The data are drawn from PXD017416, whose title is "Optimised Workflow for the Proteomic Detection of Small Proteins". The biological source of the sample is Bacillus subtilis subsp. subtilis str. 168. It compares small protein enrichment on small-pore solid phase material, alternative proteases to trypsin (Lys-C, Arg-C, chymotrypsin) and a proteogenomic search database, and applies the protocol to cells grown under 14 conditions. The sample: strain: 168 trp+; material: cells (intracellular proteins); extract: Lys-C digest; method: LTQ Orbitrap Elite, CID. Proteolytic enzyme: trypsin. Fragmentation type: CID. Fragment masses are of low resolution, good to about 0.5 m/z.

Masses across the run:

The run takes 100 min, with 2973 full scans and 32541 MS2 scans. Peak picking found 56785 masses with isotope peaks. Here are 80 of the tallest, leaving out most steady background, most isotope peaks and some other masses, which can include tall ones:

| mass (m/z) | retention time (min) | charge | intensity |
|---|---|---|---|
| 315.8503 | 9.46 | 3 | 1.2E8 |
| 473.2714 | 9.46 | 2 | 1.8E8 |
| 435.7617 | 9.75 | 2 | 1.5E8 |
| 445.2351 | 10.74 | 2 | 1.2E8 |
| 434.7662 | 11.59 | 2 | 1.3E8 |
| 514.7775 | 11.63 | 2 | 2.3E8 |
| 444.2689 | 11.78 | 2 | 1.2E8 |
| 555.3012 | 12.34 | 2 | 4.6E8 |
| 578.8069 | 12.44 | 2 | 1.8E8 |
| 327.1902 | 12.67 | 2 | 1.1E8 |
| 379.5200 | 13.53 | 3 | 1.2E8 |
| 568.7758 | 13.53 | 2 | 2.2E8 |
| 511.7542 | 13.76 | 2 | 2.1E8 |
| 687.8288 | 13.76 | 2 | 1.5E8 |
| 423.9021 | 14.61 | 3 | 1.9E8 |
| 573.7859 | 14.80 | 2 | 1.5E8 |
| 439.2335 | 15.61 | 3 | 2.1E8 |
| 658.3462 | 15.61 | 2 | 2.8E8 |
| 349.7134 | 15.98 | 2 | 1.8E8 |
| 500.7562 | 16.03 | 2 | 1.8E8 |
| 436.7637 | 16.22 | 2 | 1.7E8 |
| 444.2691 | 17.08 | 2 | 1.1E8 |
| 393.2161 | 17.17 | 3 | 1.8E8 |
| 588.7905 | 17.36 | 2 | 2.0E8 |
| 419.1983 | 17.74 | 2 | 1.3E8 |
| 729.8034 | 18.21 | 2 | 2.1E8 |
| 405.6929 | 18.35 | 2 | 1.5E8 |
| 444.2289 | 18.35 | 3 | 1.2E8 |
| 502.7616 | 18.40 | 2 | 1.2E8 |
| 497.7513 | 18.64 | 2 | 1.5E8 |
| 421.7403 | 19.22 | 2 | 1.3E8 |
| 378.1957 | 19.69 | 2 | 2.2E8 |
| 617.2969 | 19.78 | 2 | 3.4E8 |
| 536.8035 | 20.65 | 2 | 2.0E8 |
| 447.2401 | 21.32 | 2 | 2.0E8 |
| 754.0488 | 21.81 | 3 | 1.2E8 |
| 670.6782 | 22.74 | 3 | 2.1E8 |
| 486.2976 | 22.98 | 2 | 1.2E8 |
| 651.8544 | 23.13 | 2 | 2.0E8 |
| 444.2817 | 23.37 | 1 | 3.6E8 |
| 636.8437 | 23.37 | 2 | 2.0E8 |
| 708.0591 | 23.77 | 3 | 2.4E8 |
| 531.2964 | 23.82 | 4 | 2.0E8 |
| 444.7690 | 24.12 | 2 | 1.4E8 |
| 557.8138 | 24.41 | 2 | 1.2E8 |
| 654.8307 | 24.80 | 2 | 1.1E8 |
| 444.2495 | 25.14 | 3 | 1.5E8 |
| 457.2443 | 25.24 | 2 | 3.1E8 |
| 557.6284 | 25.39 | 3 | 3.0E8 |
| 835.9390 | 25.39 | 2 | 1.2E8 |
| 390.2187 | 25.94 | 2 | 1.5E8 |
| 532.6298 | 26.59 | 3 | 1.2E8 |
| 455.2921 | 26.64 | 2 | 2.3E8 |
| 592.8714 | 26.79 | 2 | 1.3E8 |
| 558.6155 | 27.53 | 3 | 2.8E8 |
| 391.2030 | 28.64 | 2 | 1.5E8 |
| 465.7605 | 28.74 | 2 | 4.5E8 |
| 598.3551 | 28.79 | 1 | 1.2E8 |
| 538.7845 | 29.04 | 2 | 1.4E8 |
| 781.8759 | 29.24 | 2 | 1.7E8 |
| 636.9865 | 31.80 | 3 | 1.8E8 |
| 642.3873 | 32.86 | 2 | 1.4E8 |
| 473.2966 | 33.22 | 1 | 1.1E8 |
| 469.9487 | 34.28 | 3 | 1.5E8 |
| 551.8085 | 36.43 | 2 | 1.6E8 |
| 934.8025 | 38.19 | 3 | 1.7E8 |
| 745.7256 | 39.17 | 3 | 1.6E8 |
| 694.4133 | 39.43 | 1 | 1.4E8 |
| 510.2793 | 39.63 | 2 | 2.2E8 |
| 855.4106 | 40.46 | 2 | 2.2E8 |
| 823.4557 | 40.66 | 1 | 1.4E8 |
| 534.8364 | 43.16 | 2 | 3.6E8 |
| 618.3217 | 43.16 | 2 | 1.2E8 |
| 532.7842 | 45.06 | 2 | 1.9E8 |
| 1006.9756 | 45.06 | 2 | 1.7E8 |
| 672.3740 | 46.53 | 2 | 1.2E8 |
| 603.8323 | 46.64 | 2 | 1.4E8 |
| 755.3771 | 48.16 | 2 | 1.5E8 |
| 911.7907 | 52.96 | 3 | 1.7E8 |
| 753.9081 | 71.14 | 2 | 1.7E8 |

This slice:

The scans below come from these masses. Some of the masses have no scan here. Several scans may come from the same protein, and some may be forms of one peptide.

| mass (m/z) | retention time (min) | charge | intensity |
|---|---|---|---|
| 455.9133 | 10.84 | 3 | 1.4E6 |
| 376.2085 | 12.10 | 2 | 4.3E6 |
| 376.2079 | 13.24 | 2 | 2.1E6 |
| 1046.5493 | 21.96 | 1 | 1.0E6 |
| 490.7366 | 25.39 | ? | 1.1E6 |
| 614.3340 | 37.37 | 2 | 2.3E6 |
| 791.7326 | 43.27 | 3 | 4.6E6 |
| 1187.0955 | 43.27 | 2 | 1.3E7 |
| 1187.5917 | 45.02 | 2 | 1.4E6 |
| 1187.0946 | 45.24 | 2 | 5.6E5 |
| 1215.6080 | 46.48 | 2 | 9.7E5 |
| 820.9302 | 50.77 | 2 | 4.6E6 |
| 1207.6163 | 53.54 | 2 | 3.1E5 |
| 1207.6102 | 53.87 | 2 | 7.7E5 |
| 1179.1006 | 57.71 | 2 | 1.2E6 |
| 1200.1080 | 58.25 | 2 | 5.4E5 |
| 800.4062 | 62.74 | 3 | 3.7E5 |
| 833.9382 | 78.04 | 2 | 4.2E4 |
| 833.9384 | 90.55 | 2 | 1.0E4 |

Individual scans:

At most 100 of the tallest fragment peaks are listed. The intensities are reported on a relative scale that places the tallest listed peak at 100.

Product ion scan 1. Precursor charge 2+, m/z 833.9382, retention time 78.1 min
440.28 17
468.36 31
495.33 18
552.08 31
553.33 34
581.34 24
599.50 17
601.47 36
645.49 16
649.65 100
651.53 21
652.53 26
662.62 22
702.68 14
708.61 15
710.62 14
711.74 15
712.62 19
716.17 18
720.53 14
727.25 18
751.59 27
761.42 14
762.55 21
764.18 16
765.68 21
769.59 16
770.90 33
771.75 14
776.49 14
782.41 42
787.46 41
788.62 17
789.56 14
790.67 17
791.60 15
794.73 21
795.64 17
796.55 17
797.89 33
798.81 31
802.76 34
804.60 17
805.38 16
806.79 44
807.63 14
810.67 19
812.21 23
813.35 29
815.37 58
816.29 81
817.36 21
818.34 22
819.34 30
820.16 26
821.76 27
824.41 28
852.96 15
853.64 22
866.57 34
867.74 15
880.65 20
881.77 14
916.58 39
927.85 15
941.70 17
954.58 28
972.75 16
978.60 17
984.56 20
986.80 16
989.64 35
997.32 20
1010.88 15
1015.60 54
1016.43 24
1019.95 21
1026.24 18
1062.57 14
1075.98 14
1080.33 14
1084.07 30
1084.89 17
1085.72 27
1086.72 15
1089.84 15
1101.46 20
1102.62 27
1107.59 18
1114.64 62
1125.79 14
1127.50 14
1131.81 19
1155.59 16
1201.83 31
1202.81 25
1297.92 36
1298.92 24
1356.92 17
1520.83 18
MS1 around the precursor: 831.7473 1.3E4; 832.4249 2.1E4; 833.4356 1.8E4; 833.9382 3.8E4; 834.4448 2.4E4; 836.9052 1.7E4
Fragment assignments: y10 1114.64, y9 1015.60, y7 787.46, y8 916.58, b5 553.33, b6 652.53, y5-H2O 581.34, y9 M+1 1016.43, b11-H2O 1107.59, b14 1520.83, y5 599.50, y7 M+1 788.62, b4 440.28
Top hit: (+26)-QGVEIVVESTGFFTK, probability 40%
Source protein: Glyceraldehyde-3-phosphate dehydrogenase 1 (gapA, P09124), if the peptide is right

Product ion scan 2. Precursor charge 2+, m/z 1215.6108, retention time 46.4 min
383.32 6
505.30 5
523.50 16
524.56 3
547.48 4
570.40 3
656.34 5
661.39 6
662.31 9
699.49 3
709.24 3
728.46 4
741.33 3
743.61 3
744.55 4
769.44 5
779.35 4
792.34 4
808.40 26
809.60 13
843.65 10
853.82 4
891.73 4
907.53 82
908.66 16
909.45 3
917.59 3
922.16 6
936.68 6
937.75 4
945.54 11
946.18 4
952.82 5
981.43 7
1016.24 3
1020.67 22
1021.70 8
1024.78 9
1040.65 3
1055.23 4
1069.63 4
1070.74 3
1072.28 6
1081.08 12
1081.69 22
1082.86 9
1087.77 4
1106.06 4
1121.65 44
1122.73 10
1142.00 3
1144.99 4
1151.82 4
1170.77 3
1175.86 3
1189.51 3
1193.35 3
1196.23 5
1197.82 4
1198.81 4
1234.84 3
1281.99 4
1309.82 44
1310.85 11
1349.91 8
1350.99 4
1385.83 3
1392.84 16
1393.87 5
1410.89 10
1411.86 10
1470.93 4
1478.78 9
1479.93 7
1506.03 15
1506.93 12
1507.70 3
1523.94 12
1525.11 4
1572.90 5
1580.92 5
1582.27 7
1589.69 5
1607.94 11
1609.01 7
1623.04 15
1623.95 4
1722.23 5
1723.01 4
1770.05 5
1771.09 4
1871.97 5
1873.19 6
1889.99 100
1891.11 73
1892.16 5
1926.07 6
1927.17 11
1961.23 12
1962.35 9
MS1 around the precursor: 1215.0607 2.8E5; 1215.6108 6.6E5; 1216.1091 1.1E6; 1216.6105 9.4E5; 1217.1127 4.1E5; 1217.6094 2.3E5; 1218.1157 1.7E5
Fragment assignments: y17 1889.99, y8 907.53, y17 M+1 1891.11, b12 1309.82, y10 1121.65, y7 808.40, b10 1081.69, y9 1020.67, b5-H2O 523.50, y8 M+1 908.66, b13-H2O 1392.84, b15 1623.04, b14-H2O 1506.03, y7 M+1 809.60, y18 1961.23, b14 1523.94, y20²⁺ 1081.08, y17²⁺ 945.54, b12 M+1 1310.85, y14 1607.94, y10 M+1 1122.73, b13 1410.89, b13 M+1 1411.86, y13 1478.78, y19²⁺ 1024.78, y18 M+1 1962.35, b10 M+1 1082.86, y12 1349.91, y9 M+1 1021.70, y13 M+1 1479.93, y14 M+1 1609.01, b18 1926.07, b3 383.32, y6 661.39, y17-H2O 1871.97, b16 1770.05, y4 505.30, b15 M+1 1623.95, y12 M+1 1350.99, b16 M+1 1771.09, b14 M+1 1525.11, y11 1234.84, b5-H2O M+1 524.56
Top hit: (cam)-VIISAPANEEDITIVM(ox)GVNEDK, probability 75%
Source protein: Glyceraldehyde-3-phosphate dehydrogenase 1 (gapA, P09124), if the peptide is right

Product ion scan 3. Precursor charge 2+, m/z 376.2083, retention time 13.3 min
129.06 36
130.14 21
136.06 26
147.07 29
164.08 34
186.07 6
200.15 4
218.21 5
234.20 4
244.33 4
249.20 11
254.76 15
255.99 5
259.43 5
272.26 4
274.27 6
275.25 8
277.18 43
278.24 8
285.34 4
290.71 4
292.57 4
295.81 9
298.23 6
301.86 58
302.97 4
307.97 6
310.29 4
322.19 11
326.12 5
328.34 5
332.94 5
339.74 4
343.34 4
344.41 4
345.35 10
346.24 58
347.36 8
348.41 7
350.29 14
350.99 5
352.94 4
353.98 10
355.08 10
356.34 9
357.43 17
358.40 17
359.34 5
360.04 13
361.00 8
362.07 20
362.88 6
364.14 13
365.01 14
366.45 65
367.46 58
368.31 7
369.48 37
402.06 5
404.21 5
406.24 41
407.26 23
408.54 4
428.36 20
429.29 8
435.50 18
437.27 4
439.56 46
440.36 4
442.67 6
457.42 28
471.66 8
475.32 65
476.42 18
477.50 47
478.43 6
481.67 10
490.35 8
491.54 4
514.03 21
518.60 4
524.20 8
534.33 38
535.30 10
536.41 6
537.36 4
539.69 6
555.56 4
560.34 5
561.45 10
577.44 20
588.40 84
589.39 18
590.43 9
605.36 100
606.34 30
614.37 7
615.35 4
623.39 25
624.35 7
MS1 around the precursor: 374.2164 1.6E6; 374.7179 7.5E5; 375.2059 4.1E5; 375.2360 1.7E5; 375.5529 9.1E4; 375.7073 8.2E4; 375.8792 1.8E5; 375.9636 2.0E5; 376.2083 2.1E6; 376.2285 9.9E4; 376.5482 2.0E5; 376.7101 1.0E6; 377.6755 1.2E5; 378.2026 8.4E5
Fragment assignments: b6 605.36, y6 588.40, y5 475.32, y4 346.24, b2 277.18, b3 406.24, b5 534.33, b1 164.08, b6 M+1 606.34, y1 147.07, a1 136.06, y6 M+1 589.39, y5 M+1 476.42, a2 249.20, b5 M+1 535.30, y3 275.25, y2 218.21, y2-H2O 200.15
Top hit: (+26)-HLEAGAK, probability 85%
Source protein: Glyceraldehyde-3-phosphate dehydrogenase 1 (gapA, P09124) (or a close relative)

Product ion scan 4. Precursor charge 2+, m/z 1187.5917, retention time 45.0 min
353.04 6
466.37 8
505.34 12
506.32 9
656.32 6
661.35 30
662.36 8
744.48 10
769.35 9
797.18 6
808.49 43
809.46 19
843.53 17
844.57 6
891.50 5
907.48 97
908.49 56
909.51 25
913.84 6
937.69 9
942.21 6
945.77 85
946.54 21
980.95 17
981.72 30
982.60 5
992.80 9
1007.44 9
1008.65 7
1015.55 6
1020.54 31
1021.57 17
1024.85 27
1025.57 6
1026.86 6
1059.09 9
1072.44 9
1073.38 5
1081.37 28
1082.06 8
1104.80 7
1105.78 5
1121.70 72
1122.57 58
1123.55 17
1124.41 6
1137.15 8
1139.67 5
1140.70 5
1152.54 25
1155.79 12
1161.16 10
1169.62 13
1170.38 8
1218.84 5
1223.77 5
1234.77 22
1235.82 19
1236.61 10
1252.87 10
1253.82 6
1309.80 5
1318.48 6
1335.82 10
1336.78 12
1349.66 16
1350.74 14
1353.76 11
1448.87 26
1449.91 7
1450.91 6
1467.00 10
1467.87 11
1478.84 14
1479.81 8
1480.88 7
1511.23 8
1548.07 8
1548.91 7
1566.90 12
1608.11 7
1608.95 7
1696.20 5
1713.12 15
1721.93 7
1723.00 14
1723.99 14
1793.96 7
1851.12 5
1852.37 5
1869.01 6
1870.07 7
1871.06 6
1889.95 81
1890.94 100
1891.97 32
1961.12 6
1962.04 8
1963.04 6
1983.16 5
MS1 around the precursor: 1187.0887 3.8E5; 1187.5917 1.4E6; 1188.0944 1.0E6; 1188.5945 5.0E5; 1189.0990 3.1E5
Fragment assignments: y17 1890.94, y8 907.48, y17²⁺ 945.77, y10 1121.70, y10 M+1 1122.57, y8 M+1 908.49, y7 808.49, y17 M+1 1891.97, y9 1020.54, y18²⁺ 981.72, y6 661.35, y11 1234.77, y7 M+1 809.46, y11 M+1 1235.82, y9 M+1 1021.57, y12 1349.66, y15 1723.00, y12 M+1 1350.74, y13 1478.84, y15 M+1 1723.99, y4 505.34, b15 1566.90, b13-H2O 1336.78, b14 1467.87, b10-H2O 1007.44, y13 M+1 1479.81, y18 1962.04, b5-H2O 466.37, y6 M+1 662.36, y16 1793.96, b18 1870.07, b18 M+1 1871.06, y18 M+1 1963.04, b10 1025.57
Top hit: VIISAPAN(deam)EEDITIVM(ox)GVNEDK, probability 85%
Source protein: Glyceraldehyde-3-phosphate dehydrogenase 1 (gapA, P09124)

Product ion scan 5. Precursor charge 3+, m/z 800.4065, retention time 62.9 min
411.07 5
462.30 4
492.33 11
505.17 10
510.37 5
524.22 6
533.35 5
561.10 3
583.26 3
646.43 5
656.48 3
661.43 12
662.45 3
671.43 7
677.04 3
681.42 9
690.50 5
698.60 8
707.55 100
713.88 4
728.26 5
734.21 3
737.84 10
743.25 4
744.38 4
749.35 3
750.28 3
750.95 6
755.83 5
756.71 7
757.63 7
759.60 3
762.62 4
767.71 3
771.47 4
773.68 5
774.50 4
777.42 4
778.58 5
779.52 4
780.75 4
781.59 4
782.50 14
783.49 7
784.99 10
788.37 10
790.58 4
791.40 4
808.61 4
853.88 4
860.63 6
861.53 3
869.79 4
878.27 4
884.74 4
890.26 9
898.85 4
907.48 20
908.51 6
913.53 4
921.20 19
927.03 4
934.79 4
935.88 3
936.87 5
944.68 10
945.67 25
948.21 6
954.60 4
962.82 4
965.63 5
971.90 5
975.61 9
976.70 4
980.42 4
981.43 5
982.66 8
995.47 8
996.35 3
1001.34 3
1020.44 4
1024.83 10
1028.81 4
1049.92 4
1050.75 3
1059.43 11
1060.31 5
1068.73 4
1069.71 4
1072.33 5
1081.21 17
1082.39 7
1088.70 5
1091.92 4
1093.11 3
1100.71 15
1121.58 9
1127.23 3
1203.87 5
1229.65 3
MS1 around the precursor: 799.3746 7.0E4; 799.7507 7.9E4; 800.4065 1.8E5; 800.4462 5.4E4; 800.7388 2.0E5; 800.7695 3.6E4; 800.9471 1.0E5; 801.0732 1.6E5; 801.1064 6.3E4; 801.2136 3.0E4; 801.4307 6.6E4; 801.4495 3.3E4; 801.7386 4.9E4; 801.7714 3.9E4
Against scan 4, the neutral mass is about 25.03 Da heavier. The peaks in common include scan 4's y4, y6, y8, y9, y10 and y17²⁺.
Fragment assignments: y17²⁺ 945.67, y8 907.48, y20²⁺ 1081.21, y6 661.43, b5-H2O 492.33, y19²⁺ 1024.83, b14-H2O²⁺ 737.84, y4 505.17, b13-H2O²⁺ 681.42, y10 1121.58, y8 M+1 908.51, b5 510.37, y9 1020.44, y6 M+1 662.45
Top hit: (+26)-VIISAPANEEDITIVM(ox)GVNEDK, probability 80%
Source protein: Glyceraldehyde-3-phosphate dehydrogenase 1 (gapA, P09124), if the peptide is right

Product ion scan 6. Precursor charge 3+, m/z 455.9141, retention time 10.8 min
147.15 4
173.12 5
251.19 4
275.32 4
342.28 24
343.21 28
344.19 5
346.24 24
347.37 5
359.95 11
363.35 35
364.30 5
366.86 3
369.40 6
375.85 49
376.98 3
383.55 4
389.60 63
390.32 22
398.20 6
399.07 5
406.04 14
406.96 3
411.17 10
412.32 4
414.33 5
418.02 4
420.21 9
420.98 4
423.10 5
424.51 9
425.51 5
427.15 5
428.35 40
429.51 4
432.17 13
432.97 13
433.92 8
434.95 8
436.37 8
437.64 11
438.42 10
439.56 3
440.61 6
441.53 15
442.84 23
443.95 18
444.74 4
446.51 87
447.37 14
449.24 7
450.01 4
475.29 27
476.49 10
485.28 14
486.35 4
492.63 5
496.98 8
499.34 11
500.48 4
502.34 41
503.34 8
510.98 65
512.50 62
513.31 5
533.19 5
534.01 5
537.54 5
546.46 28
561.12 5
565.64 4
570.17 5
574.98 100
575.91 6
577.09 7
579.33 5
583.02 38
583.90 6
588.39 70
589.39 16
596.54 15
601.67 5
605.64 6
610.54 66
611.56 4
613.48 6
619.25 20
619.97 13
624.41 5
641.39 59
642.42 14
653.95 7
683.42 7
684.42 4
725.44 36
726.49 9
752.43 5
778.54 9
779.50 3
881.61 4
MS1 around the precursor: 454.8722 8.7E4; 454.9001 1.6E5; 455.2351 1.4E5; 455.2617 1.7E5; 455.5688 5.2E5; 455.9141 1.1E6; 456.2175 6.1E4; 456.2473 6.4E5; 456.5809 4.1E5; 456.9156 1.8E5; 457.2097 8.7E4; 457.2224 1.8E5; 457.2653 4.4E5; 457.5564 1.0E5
Relative to scan 3, the neutral mass is about 614.32 Da heavier. Recurring here: that scan's y1, y4, y5 and y6. Moved by the same mass: scan 3's b1 to 778.54 (b7 here).
Fragment assignments: b11²⁺ 574.98, b8²⁺ 446.51, y6 588.39, b12²⁺ 610.54, b9²⁺ 510.98, b7²⁺ 389.60, y10²⁺ 512.50, b6 641.39, y7 725.44, y7²⁺ 363.35, b3 343.21, b10²⁺ 546.46, y5 475.29, y4 346.24, y6 M+1 589.39, y8²⁺ 441.53, y12-H2O²⁺ 596.54, b5 485.28, b6 M+1 642.42, b7 778.54, y7 M+1 726.49, b4 414.33, y1 147.15, b5 M+1 486.35, y8 881.61, b7 M+1 779.50
Top hit: RADAAK(fo)HLEAGAK, probability 90%
Source protein: Glyceraldehyde-3-phosphate dehydrogenase 1 (gapA, P09124)

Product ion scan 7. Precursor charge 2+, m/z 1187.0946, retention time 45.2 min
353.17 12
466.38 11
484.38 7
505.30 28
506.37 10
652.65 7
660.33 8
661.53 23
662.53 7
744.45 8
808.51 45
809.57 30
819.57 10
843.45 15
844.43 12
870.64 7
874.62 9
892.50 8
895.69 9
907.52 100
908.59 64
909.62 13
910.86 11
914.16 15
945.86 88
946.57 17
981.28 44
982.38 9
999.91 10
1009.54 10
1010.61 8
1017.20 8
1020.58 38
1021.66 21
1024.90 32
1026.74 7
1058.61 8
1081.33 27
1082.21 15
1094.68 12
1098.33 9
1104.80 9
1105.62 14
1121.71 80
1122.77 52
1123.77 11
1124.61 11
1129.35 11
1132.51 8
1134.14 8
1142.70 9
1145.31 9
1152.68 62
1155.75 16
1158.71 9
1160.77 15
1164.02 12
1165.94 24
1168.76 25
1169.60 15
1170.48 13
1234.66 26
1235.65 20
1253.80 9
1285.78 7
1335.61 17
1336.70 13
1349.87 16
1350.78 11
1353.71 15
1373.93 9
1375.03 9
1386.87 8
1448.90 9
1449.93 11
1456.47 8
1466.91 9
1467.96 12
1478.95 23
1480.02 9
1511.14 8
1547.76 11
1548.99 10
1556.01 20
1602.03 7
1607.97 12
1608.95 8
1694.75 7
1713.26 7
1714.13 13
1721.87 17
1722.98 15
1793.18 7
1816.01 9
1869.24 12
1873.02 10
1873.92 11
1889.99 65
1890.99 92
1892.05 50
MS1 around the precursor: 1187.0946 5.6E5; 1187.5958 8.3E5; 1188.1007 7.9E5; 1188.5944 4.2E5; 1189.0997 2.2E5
Against scan 4, this peptide measures about 0.99 Da lighter. Recurring here: scan 4's y7, y8, y9, y10, y12, y13, y17²⁺ and y18²⁺.
Fragment assignments: y8 907.52, y17 M+1 1890.99, y17²⁺ 945.86, y10 1121.71, y17 1889.99, y8 M+1 908.59, y10 M+1 1122.77, y7 808.51, y18²⁺ 981.28, y9 1020.58, y19²⁺ 1024.90, y7 M+1 809.57, y4 505.30, y20²⁺ 1081.33, y11 or b12-H2O 1234.66, y6 661.53, y13 1478.95, y9 M+1 1021.66, y15 1721.87, y12 1349.87, b13 1353.71, y15 M+1 1722.98, y14 1607.97, y12 M+1 1350.78, b14-NH3 1449.93, y17-NH3 M+1 1873.92, b5-H2O 466.38, y17-NH3 1873.02, y4 M+1 506.37, b14-H2O 1448.90, y13 M+1 1480.02, b9 895.69, b14 1466.91, y14 M+1 1608.95, b5 484.38, y6 M+1 662.53, b7 652.65
Top hit: VIISAPANEEDITIVM(ox)GVNEDK, probability 99%
Source protein: Glyceraldehyde-3-phosphate dehydrogenase 1 (gapA, P09124)

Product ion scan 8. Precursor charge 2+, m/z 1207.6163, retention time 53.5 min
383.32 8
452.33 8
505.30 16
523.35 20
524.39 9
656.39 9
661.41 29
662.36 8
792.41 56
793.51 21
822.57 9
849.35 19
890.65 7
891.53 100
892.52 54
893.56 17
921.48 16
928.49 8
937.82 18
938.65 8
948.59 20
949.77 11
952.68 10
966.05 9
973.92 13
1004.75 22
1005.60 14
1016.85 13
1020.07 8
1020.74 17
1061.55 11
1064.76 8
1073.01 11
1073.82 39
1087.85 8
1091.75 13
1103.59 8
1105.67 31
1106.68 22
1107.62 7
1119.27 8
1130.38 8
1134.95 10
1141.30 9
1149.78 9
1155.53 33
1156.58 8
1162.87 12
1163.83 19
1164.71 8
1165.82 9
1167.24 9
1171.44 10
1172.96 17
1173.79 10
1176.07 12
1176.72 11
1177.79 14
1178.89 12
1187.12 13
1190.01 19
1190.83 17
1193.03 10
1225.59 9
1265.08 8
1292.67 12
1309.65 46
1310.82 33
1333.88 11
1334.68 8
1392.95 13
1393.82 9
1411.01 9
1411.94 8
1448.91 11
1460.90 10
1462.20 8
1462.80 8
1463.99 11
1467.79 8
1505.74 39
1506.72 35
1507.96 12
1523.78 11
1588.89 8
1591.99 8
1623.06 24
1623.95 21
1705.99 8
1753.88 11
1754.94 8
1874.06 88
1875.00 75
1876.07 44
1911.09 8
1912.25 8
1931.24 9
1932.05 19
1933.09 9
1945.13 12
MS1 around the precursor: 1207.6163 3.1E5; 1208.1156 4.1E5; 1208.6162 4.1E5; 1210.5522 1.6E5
Fragment assignments: y8 891.53, y17 1874.06, y17 M+1 1875.00, y7 792.41, y8 M+1 892.52, b12 1309.65, b12 M+1 1310.82, y10 1105.67, y6 661.41, b15 1623.06, y10 M+1 1106.68, y9 1004.75, y7 M+1 793.51, b15 M+1 1623.95, b5-H2O 523.35, y17²⁺ 937.82, y4 505.30, y9 M+1 1005.60, b13-H2O 1392.95, y19²⁺ 1016.85, b12-NH3 1292.67, y18 1945.13, b16 1753.88, b14 1523.78, y12 1333.88, b9 952.68, b5-H2O M+1 524.39, b13 1411.01, y14 1591.99, b3 383.32, y12 M+1 1334.68, y6 M+1 662.36, b16 M+1 1754.94, y13 1462.80, b10-NH3 1064.76, b13 M+1 1411.94, y17-H2O²⁺ 928.49, y10-H2O 1087.85, b4-H2O 452.33, y15 1705.99
Top hit: (cam)-VIISAPANEEDITIVMGVNEDK, probability 70%
Source protein: Glyceraldehyde-3-phosphate dehydrogenase 1 (gapA, P09124), if the peptide is right

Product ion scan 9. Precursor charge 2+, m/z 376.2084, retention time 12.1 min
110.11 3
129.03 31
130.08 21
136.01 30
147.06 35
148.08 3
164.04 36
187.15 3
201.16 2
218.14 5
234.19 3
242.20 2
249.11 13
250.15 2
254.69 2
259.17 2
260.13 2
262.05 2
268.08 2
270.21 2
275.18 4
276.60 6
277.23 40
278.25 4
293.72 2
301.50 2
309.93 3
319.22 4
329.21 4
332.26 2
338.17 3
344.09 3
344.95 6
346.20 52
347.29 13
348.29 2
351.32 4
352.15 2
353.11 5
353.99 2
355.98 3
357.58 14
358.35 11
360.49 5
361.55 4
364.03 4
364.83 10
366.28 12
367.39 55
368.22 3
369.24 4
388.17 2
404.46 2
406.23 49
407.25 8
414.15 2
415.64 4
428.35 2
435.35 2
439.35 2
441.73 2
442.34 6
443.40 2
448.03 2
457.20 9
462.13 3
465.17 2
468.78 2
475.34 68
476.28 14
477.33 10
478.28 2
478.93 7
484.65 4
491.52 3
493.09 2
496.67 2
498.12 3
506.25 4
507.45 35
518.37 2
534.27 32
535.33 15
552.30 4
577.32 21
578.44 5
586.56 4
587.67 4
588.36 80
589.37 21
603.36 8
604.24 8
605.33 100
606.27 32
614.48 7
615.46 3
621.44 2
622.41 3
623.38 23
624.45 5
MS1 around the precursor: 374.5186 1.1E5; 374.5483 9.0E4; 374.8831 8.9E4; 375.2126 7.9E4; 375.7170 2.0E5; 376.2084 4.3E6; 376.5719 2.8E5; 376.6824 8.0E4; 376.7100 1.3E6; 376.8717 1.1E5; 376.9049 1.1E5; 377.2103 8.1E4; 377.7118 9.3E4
The same precursor as scan 3. Shared peaks include that scan's b5, b6, y1, y2, y3, y4, y5 and y6.
Fragment assignments: b6 605.33, y6 588.36, y5 475.34, parent-H2O²⁺ 367.39, y4 346.20, b3 406.23, b2 277.23, b1 164.04, y1 147.06, b5 534.27, b6 M+1 606.27, y1-H2O 129.03, a1 136.01, y6 M+1 589.37, a6 577.32, b5 M+1 535.33, y5 M+1 476.28, a2 249.11, y5-H2O 457.20, b3 M+1 407.25, y2 218.14, y3 275.18, y4-NH3 329.21, imm. H 110.11, b3-H2O 388.17
Top hit: (+26)-HLEAGAK, probability 85%
Source protein: Glyceraldehyde-3-phosphate dehydrogenase 1 (gapA, P09124) (or a close relative)

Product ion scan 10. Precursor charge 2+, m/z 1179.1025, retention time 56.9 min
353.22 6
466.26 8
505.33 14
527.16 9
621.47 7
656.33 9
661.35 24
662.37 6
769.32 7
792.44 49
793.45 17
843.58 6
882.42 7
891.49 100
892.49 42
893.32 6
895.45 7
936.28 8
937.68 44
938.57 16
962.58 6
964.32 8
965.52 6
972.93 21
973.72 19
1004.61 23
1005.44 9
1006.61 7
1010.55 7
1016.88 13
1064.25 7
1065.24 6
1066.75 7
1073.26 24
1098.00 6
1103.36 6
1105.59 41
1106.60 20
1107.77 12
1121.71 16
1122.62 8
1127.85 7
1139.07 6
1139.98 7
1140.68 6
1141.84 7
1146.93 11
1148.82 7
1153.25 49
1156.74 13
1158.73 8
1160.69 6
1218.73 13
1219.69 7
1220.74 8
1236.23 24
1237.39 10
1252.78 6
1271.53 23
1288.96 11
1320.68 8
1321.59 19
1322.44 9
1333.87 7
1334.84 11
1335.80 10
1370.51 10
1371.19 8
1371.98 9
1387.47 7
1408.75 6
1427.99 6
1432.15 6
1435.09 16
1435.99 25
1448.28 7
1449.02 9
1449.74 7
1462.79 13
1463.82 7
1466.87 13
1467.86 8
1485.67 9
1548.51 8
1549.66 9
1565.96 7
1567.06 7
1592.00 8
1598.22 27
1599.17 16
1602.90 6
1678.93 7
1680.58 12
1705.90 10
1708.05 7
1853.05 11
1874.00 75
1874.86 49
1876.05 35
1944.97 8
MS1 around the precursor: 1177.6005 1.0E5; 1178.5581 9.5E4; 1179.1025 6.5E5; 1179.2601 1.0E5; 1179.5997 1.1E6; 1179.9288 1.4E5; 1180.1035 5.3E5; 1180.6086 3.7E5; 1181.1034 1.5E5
Against scan 7, this peptide measures about 15.98 Da lighter. Shared peaks include that scan's b9, b14, y4 and y6. Moved by the same mass: that scan's y7 to 792.44, y8 to 891.49, y9 to 1004.61, y10 to 1105.59, y12 to 1333.87.
Fragment assignments: y8 891.49, y17 1874.00, y7 792.44, y17 M+1 1874.86, y17²⁺ 937.68, y8 M+1 892.49, y10 1105.59, y6 661.35, y20²⁺ 1073.26, y9 1004.61, y18²⁺ 972.93, y10 M+1 1106.60, y7 M+1 793.45, b11-H2O 1121.71, y4 505.33, y13 1462.79, b14 1466.87, y11 1218.73, y19²⁺ 1016.88, b18 1853.05, y15 1705.90, y9 M+1 1005.44, y18 1944.97, b5-H2O 466.26, b14 M+1 1467.86, b15 M+1 1567.06, y13 M+1 1463.82, y11 M+1 1219.69, b14-NH3 1449.74, y12 1333.87, b15 1565.96, b9 895.45, b16-H2O 1678.93, y6 M+1 662.37, b12 1252.78
Top hit: VIISAPANEEDITIVMGVNEDK, probability 99%
Source protein: Glyceraldehyde-3-phosphate dehydrogenase 1 (gapA, P09124)

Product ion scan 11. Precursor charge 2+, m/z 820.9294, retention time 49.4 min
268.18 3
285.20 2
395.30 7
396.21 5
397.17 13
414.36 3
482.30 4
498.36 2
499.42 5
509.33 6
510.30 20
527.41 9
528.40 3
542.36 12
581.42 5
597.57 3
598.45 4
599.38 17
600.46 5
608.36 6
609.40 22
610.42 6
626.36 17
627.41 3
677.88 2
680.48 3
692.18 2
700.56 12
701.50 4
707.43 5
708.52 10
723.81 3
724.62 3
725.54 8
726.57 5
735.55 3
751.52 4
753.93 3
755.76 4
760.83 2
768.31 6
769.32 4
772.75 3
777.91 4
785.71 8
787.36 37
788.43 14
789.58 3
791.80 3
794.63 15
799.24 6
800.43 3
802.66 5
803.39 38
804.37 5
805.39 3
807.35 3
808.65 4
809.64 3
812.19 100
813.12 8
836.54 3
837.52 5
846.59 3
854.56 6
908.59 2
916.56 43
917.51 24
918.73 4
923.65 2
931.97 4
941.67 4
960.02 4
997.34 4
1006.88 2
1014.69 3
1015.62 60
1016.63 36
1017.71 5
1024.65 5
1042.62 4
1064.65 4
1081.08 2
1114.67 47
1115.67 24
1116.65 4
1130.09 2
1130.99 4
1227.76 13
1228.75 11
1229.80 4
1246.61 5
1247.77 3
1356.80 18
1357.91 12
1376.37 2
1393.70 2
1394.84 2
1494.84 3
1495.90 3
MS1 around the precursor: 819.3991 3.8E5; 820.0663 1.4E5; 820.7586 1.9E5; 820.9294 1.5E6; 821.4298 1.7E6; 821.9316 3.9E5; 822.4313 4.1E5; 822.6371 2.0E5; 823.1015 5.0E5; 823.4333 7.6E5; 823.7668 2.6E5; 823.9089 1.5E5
Fragment assignments: parent-H2O²⁺ 812.19, y9 1015.62, y10 1114.67, y8 916.56, y7 787.36, y9 M+1 1016.63, y8 M+1 917.51, y10 M+1 1115.67, b6-NH3 609.40, b5-NH3 510.30, y12 1356.80, b6 626.36, y5 599.38, y7 M+1 788.43, b4-NH3 397.17, y11 1227.76, y6 700.56, y4 542.36, y12 M+1 1357.91, b7-NH3 708.52, b5 527.41, b7 725.54, y3 395.30, b6-H2O 608.36, b6-NH3 M+1 610.42, b5-H2O 509.33, b8 854.56, b8-NH3 837.52, y5 M+1 600.46, b10-H2O 1024.65, b7-H2O 707.43, b7 M+1 726.57, y5-H2O 581.42, a5 499.42, y6 M+1 701.50, a6 598.45, b9 941.67, b10 1042.62, b4 414.36, b3-NH3 268.18, y14-NH3 1495.90, b8-H2O 836.54, b6 M+1 627.41, b5 M+1 528.40, b3 285.20, b13 1393.70, b9-H2O 923.65, b13 M+1 1394.84
Top hit: QGVEIVVESTGFFTK, probability 99%
Source protein: Glyceraldehyde-3-phosphate dehydrogenase 1 (gapA, P09124)

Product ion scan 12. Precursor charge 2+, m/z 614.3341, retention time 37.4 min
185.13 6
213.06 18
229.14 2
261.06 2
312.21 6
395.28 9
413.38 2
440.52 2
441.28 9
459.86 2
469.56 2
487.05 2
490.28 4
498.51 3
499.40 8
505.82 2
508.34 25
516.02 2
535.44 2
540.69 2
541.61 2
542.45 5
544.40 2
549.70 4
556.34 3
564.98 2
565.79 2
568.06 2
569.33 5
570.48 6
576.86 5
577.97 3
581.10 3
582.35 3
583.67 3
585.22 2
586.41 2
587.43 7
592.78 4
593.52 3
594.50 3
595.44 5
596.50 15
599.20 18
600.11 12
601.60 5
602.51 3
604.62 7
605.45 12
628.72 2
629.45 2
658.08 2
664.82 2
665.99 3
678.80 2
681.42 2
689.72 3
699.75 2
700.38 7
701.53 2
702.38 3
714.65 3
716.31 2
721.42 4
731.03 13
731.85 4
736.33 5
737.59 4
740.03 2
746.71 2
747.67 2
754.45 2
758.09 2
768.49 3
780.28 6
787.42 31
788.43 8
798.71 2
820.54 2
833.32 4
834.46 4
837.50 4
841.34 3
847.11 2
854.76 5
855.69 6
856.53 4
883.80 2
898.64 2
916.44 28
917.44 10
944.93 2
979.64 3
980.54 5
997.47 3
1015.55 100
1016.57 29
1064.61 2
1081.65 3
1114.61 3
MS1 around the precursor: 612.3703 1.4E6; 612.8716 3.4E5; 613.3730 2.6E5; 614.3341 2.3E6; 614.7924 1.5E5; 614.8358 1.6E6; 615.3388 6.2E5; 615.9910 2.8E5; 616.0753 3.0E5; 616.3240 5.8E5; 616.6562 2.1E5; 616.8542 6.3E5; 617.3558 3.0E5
Relative to scan 11, the neutral mass is about 413.19 Da lighter. The peaks in common include scan 11's y3, y4, y5, y6, y7, y8, y9 and y10. Moved by the same mass: scan 11's b6 to 213.06 (b2 here), b7 to 312.21 (b3 here), b8 to 441.28 (b4 here), b10 to 629.45 (b6 here), b13 to 980.54 (b9 here).
Fragment assignments: y9 1015.55, y7 787.42, y9 M+1 1016.57, y8 916.44, y9²⁺ 508.34, y5 599.20, b2 213.06, parent-H2O²⁺ 605.45, y8 M+1 917.44, y3 395.28, b4 441.28, y9-H2O²⁺ 499.40, y7 M+1 788.43, y6 700.38, a2 185.13, b3 312.21, y4 542.45, b9 980.54, b10 1081.65, y9-H2O 997.47, y5-NH3 582.35, y10 1114.61, y6 M+1 701.53, b6 629.45, a4 413.38
Top hit: IVVESTGFFTK, probability 99%
Source protein: Glyceraldehyde-3-phosphate dehydrogenase 1 (gapA, P09124)

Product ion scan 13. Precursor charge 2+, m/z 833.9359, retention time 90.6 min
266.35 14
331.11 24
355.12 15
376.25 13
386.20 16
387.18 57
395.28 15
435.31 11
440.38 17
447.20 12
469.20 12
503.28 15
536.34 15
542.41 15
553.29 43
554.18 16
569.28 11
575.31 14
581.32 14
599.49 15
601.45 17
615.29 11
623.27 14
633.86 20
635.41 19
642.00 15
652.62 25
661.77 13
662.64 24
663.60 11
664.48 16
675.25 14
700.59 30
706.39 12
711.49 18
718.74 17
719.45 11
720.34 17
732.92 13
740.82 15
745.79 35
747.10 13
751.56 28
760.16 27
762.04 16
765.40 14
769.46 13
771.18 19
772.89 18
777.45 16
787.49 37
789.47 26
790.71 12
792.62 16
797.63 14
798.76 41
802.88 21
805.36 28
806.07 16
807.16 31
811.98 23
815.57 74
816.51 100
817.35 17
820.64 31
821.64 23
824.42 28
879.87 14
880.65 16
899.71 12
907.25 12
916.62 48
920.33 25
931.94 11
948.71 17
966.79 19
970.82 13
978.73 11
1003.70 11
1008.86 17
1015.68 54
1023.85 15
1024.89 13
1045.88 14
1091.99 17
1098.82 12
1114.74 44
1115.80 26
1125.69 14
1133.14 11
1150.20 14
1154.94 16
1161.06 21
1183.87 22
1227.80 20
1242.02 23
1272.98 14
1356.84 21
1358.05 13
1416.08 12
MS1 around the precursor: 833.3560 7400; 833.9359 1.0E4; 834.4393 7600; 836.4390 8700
Against scan 11, this peptide measures about 26.01 Da heavier. The peaks in common include scan 11's y5, y6, y7, y8, y9, y10, y11 and y12. Shifted by that mass: scan 11's b4 to 440.38, b5 to 553.29, b6 to 652.62, b7 to 751.56, b8 to 880.65.
Fragment assignments: y9 1015.68, y8 916.62, y10 1114.74, b5 553.29, y7 787.49, y6 700.59, b7 751.56, y10 M+1 1115.80, b6 652.62, y12 1356.84, y11 1227.80, b6-NH3 635.41, b4 440.38, b8 880.65, b5 M+1 554.18, y5 599.49, y4 542.41, y3 395.28, b5-NH3 536.34, b11 1125.69
Top hit: (+26)-QGVEIVVESTGFFTK, probability 85%
Source protein: Glyceraldehyde-3-phosphate dehydrogenase 1 (gapA, P09124)

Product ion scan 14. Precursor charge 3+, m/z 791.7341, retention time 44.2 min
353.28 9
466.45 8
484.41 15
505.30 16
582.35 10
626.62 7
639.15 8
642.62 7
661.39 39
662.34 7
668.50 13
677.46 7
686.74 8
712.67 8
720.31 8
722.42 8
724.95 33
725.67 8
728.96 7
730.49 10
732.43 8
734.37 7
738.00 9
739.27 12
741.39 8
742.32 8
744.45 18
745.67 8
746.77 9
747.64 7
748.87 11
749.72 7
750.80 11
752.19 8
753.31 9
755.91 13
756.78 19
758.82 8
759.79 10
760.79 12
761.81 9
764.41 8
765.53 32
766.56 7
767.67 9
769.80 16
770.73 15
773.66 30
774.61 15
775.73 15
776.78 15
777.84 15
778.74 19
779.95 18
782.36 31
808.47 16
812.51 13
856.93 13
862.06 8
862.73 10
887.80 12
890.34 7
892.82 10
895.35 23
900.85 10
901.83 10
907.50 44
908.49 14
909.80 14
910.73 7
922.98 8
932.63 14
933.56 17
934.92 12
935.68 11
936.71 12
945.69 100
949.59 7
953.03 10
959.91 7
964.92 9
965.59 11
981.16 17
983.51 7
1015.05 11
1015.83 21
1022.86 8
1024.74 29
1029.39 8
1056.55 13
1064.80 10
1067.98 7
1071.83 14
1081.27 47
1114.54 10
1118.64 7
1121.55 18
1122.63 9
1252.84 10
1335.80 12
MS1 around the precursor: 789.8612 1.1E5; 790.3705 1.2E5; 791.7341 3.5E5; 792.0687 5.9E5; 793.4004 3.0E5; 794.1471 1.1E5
The same neutral mass as scan 7, at another charge. The peaks in common include scan 7's y4, y6, y7, y8, y10, y17²⁺, y18²⁺ and y20²⁺.
Fragment assignments: y17²⁺ 945.69, y20²⁺ 1081.27, y8 907.50, y6 661.39, b14-H2O²⁺ 724.95, y19²⁺ or b10 1024.74, y10 1121.55, y18²⁺ 981.16, y4 505.30, y7 808.47, b5 484.41, y8 M+1 908.49, b20²⁺ 1056.55, b16²⁺ 856.93, b12 1252.84, y10 M+1 1122.63, b5-H2O 466.45, y6 M+1 662.34, b13²⁺ 677.46
Top hit: VIISAPANEEDITIVM(ox)GVNEDK, probability 99%
Source protein: Glyceraldehyde-3-phosphate dehydrogenase 1 (gapA, P09124)

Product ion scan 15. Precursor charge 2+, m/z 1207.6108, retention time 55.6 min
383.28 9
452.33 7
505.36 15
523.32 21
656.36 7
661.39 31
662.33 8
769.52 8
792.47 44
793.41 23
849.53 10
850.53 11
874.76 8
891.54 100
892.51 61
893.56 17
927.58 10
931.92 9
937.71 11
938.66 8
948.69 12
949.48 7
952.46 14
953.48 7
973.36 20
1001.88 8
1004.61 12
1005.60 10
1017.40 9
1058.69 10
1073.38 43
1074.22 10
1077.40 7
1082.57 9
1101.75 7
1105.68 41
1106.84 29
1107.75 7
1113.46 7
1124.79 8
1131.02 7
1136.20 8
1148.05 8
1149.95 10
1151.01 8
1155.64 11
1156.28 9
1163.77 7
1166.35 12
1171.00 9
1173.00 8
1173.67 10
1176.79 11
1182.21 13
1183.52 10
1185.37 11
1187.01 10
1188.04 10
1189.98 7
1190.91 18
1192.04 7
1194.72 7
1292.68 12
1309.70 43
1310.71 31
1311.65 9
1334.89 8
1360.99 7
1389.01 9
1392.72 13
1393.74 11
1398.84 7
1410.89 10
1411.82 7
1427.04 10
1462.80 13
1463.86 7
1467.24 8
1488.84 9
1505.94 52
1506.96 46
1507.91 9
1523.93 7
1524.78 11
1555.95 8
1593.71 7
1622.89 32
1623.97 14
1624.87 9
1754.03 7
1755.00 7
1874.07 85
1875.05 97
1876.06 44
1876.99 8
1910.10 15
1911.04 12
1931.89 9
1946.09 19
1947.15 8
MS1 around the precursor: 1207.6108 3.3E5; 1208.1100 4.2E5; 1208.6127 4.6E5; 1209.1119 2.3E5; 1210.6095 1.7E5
Against scan 10, this peptide measures about 57.02 Da heavier. Shared peaks include that scan's y8, y9, y10, y13, y17, y17²⁺, y18²⁺ and y20²⁺. Moved by the same mass: that scan's b12 to 1309.70, b14 to 1523.93, b15 to 1622.89, b18 to 1910.10.
Fragment assignments: y8 891.54, y17 M+1 1875.05, y17 1874.07, y8 M+1 892.51, b14-H2O 1505.94, b14-H2O M+1 1506.96, y7 792.47, b12 1309.70, y20²⁺ 1073.38, y10 1105.68, b15 1622.89, b12 M+1 1310.71, y6 661.39, y10 M+1 1106.84, y7 M+1 793.41, y18²⁺ 973.36, b18 1910.10, y4 505.36, b15 M+1 1623.97, y13 1462.80, b13-H2O 1392.72, y9 1004.61, b18 M+1 1911.04, b12-NH3 1292.68, y17²⁺ 937.71, y9 M+1 1005.60, b13 1410.89, b3 383.28, y6 M+1 662.33, b13 M+1 1411.82, b16 1754.03, y13 M+1 1463.86, b14 1523.93, b4-H2O 452.33, b16 M+1 1755.00
Top hit: (cam)-VIISAPANEEDITIVMGVNEDK, probability 70%
Source protein: Glyceraldehyde-3-phosphate dehydrogenase 1 (gapA, P09124), if the peptide is right

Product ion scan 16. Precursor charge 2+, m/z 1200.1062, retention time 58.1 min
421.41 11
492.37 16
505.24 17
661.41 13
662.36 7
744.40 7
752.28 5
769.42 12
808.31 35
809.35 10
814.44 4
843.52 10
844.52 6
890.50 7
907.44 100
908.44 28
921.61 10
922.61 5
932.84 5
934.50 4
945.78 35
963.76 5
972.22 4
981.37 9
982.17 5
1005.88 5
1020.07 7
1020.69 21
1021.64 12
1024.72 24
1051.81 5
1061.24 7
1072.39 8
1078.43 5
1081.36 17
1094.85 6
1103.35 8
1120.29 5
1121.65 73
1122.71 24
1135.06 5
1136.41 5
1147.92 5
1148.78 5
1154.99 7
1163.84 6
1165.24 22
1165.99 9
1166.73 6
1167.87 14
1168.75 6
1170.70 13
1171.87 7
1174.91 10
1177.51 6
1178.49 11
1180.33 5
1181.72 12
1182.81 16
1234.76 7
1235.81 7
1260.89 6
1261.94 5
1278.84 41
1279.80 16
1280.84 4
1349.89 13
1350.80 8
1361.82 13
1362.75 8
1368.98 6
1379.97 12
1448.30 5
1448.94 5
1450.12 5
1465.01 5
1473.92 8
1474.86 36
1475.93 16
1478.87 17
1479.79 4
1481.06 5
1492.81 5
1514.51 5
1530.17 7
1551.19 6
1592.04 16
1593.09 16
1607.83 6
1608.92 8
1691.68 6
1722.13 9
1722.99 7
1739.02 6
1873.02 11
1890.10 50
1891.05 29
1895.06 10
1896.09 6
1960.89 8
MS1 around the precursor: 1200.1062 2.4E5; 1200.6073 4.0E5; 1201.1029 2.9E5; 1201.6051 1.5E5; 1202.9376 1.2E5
Relative to scan 14, the neutral mass is about 26.02 Da heavier. Recurring here: scan 14's y4, y6, y7, y8, y10, y17²⁺, y18²⁺ and y20²⁺. Moved by the same mass: that scan's b12 to 1278.84.
Fragment assignments: y8 907.44, y10 1121.65, y17 1890.10, b12 1278.84, b14-H2O 1474.86, y17²⁺ 945.78, y7 808.31, y17 M+1 1891.05, y8 M+1 908.44, y10 M+1 1122.71, y19²⁺ 1024.72, y9 1020.69, y4 505.24, y13 1478.87, y20²⁺ 1081.36, b12 M+1 1279.80, b15 M+1 1593.09, b15 1592.04, b5-H2O 492.37, y12 1349.89, b13-H2O 1361.82, y6 661.41, y9 M+1 1021.64, b13 1379.97, b4-H2O 421.41, y17-NH3 1873.02, b9 921.61, y7 M+1 809.35, b18 1895.06, y18²⁺ 981.37, y15 or b16-NH3 1722.13, y12 M+1 1350.80, y18 1960.89, y20-H2O²⁺ 1072.39, y11 1234.76, y8-NH3 890.50, y11 M+1 1235.81, y14 1607.83, b18 M+1 1896.09, b12-H2O 1260.89, b16 1739.02, b12-H2O M+1 1261.94, b14 1492.81, a14 1465.01, b9 M+1 922.61, y13 M+1 1479.79
Top hit: (+26)-VIISAPANEEDITIVM(ox)GVNEDK, probability 80%
Source protein: Glyceraldehyde-3-phosphate dehydrogenase 1 (gapA, P09124), if the peptide is right

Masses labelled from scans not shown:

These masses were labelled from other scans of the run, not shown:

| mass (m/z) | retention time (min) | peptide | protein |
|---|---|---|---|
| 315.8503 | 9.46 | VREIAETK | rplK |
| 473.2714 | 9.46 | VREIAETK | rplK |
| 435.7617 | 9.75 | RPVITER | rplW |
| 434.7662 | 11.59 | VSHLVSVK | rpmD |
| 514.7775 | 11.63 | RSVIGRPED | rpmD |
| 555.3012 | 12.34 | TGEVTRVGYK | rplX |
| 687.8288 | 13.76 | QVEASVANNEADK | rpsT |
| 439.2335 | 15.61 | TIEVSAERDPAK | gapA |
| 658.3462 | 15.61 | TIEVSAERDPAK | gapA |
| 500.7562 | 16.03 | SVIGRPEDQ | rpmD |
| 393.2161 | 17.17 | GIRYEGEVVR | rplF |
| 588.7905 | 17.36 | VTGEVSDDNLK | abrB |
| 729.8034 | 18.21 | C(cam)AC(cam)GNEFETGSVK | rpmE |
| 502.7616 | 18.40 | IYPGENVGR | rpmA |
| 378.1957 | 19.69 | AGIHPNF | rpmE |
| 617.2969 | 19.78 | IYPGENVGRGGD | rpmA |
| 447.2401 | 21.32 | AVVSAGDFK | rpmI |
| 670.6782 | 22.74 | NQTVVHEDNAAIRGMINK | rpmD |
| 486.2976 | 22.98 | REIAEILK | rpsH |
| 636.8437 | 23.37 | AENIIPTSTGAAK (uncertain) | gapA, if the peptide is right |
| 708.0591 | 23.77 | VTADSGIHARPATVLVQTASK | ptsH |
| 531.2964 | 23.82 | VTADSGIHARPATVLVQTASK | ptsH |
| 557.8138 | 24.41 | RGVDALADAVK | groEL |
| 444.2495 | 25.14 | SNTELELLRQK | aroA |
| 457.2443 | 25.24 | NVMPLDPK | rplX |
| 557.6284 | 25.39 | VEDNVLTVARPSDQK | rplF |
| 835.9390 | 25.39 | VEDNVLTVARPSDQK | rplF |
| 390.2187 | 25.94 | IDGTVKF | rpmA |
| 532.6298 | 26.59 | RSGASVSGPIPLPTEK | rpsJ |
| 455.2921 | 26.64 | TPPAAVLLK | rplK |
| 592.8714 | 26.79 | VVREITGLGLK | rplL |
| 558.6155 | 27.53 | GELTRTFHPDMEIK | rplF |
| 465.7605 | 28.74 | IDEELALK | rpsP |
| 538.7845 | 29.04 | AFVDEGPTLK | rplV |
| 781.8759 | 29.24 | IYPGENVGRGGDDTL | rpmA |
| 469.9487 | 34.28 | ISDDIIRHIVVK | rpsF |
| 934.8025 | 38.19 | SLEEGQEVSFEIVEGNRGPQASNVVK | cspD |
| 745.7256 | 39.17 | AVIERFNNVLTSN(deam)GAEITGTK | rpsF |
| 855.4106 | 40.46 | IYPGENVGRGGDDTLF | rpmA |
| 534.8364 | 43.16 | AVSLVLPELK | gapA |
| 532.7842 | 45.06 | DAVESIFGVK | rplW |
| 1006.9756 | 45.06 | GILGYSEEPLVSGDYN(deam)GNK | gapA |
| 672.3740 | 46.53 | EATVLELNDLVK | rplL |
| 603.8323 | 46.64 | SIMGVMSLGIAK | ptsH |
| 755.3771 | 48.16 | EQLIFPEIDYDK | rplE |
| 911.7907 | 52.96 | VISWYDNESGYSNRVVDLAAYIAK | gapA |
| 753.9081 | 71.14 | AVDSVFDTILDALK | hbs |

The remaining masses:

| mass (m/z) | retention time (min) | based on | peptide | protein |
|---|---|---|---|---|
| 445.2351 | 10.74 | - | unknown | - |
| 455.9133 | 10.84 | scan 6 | RADAAK(fo)HLEAGAK | gapA |
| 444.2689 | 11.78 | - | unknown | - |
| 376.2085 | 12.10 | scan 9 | (+26)-HLEAGAK | gapA (or a close relative) |
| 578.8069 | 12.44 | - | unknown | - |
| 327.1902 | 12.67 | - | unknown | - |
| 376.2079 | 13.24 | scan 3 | (+26)-HLEAGAK | gapA (or a close relative) |
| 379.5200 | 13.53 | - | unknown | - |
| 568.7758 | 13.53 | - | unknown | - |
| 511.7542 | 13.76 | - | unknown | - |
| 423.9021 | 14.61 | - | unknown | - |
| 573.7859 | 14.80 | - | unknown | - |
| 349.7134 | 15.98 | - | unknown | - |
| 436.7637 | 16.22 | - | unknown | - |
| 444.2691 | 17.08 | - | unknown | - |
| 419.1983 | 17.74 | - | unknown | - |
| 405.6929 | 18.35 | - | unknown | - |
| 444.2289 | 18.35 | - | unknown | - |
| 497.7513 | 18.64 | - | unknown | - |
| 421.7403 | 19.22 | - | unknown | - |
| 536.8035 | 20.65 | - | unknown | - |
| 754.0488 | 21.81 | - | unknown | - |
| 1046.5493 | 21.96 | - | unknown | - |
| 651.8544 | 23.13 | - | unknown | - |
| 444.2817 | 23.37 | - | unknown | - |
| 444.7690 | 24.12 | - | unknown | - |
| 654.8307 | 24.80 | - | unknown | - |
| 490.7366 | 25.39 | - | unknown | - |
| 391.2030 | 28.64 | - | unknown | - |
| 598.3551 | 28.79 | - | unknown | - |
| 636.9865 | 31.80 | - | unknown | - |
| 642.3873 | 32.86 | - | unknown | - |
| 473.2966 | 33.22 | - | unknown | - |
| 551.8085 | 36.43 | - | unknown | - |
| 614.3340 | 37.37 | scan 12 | IVVESTGFFTK | gapA |
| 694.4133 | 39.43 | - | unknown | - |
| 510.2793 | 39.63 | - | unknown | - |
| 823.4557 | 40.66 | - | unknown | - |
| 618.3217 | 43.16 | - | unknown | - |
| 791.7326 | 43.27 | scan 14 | VIISAPANEEDITIVM(ox)GVNEDK | gapA |
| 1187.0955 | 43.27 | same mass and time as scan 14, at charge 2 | VIISAPANEEDITIVM(ox)GVNEDK | gapA |
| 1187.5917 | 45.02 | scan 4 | VIISAPAN(deam)EEDITIVM(ox)GVNEDK | gapA |
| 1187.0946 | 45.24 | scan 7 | VIISAPANEEDITIVM(ox)GVNEDK | gapA |
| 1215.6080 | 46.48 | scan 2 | (cam)-VIISAPANEEDITIVM(ox)GVNEDK (uncertain) | gapA, if the peptide is right |
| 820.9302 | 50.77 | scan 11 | QGVEIVVESTGFFTK | gapA |
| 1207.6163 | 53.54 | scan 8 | (cam)-VIISAPANEEDITIVMGVNEDK (uncertain) | gapA, if the peptide is right |
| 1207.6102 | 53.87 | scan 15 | (cam)-VIISAPANEEDITIVMGVNEDK (uncertain) | gapA, if the peptide is right |
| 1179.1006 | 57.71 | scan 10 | VIISAPANEEDITIVMGVNEDK | gapA |
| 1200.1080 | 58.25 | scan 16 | (+26)-VIISAPANEEDITIVM(ox)GVNEDK (uncertain) | gapA, if the peptide is right |
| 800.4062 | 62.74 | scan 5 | (+26)-VIISAPANEEDITIVM(ox)GVNEDK (uncertain) | gapA, if the peptide is right |
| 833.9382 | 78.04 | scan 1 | (+26)-QGVEIVVESTGFFTK (only a guess) | gapA, if the peptide is right |
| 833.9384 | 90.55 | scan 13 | (+26)-QGVEIVVESTGFFTK | gapA |

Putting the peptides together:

- Scans 3, 4, 6, 7, 9, 10, 11, 12, 13 and 14: 5 peptides of Glyceraldehyde-3-phosphate dehydrogenase 1 (gapA, P09124). These scans cover residues 88-115 and 117-138 of its 335 residues. 1 of the peptides could also come from a close relative. Scans 1, 2, 5, 8, 15 and 16 may belong here too.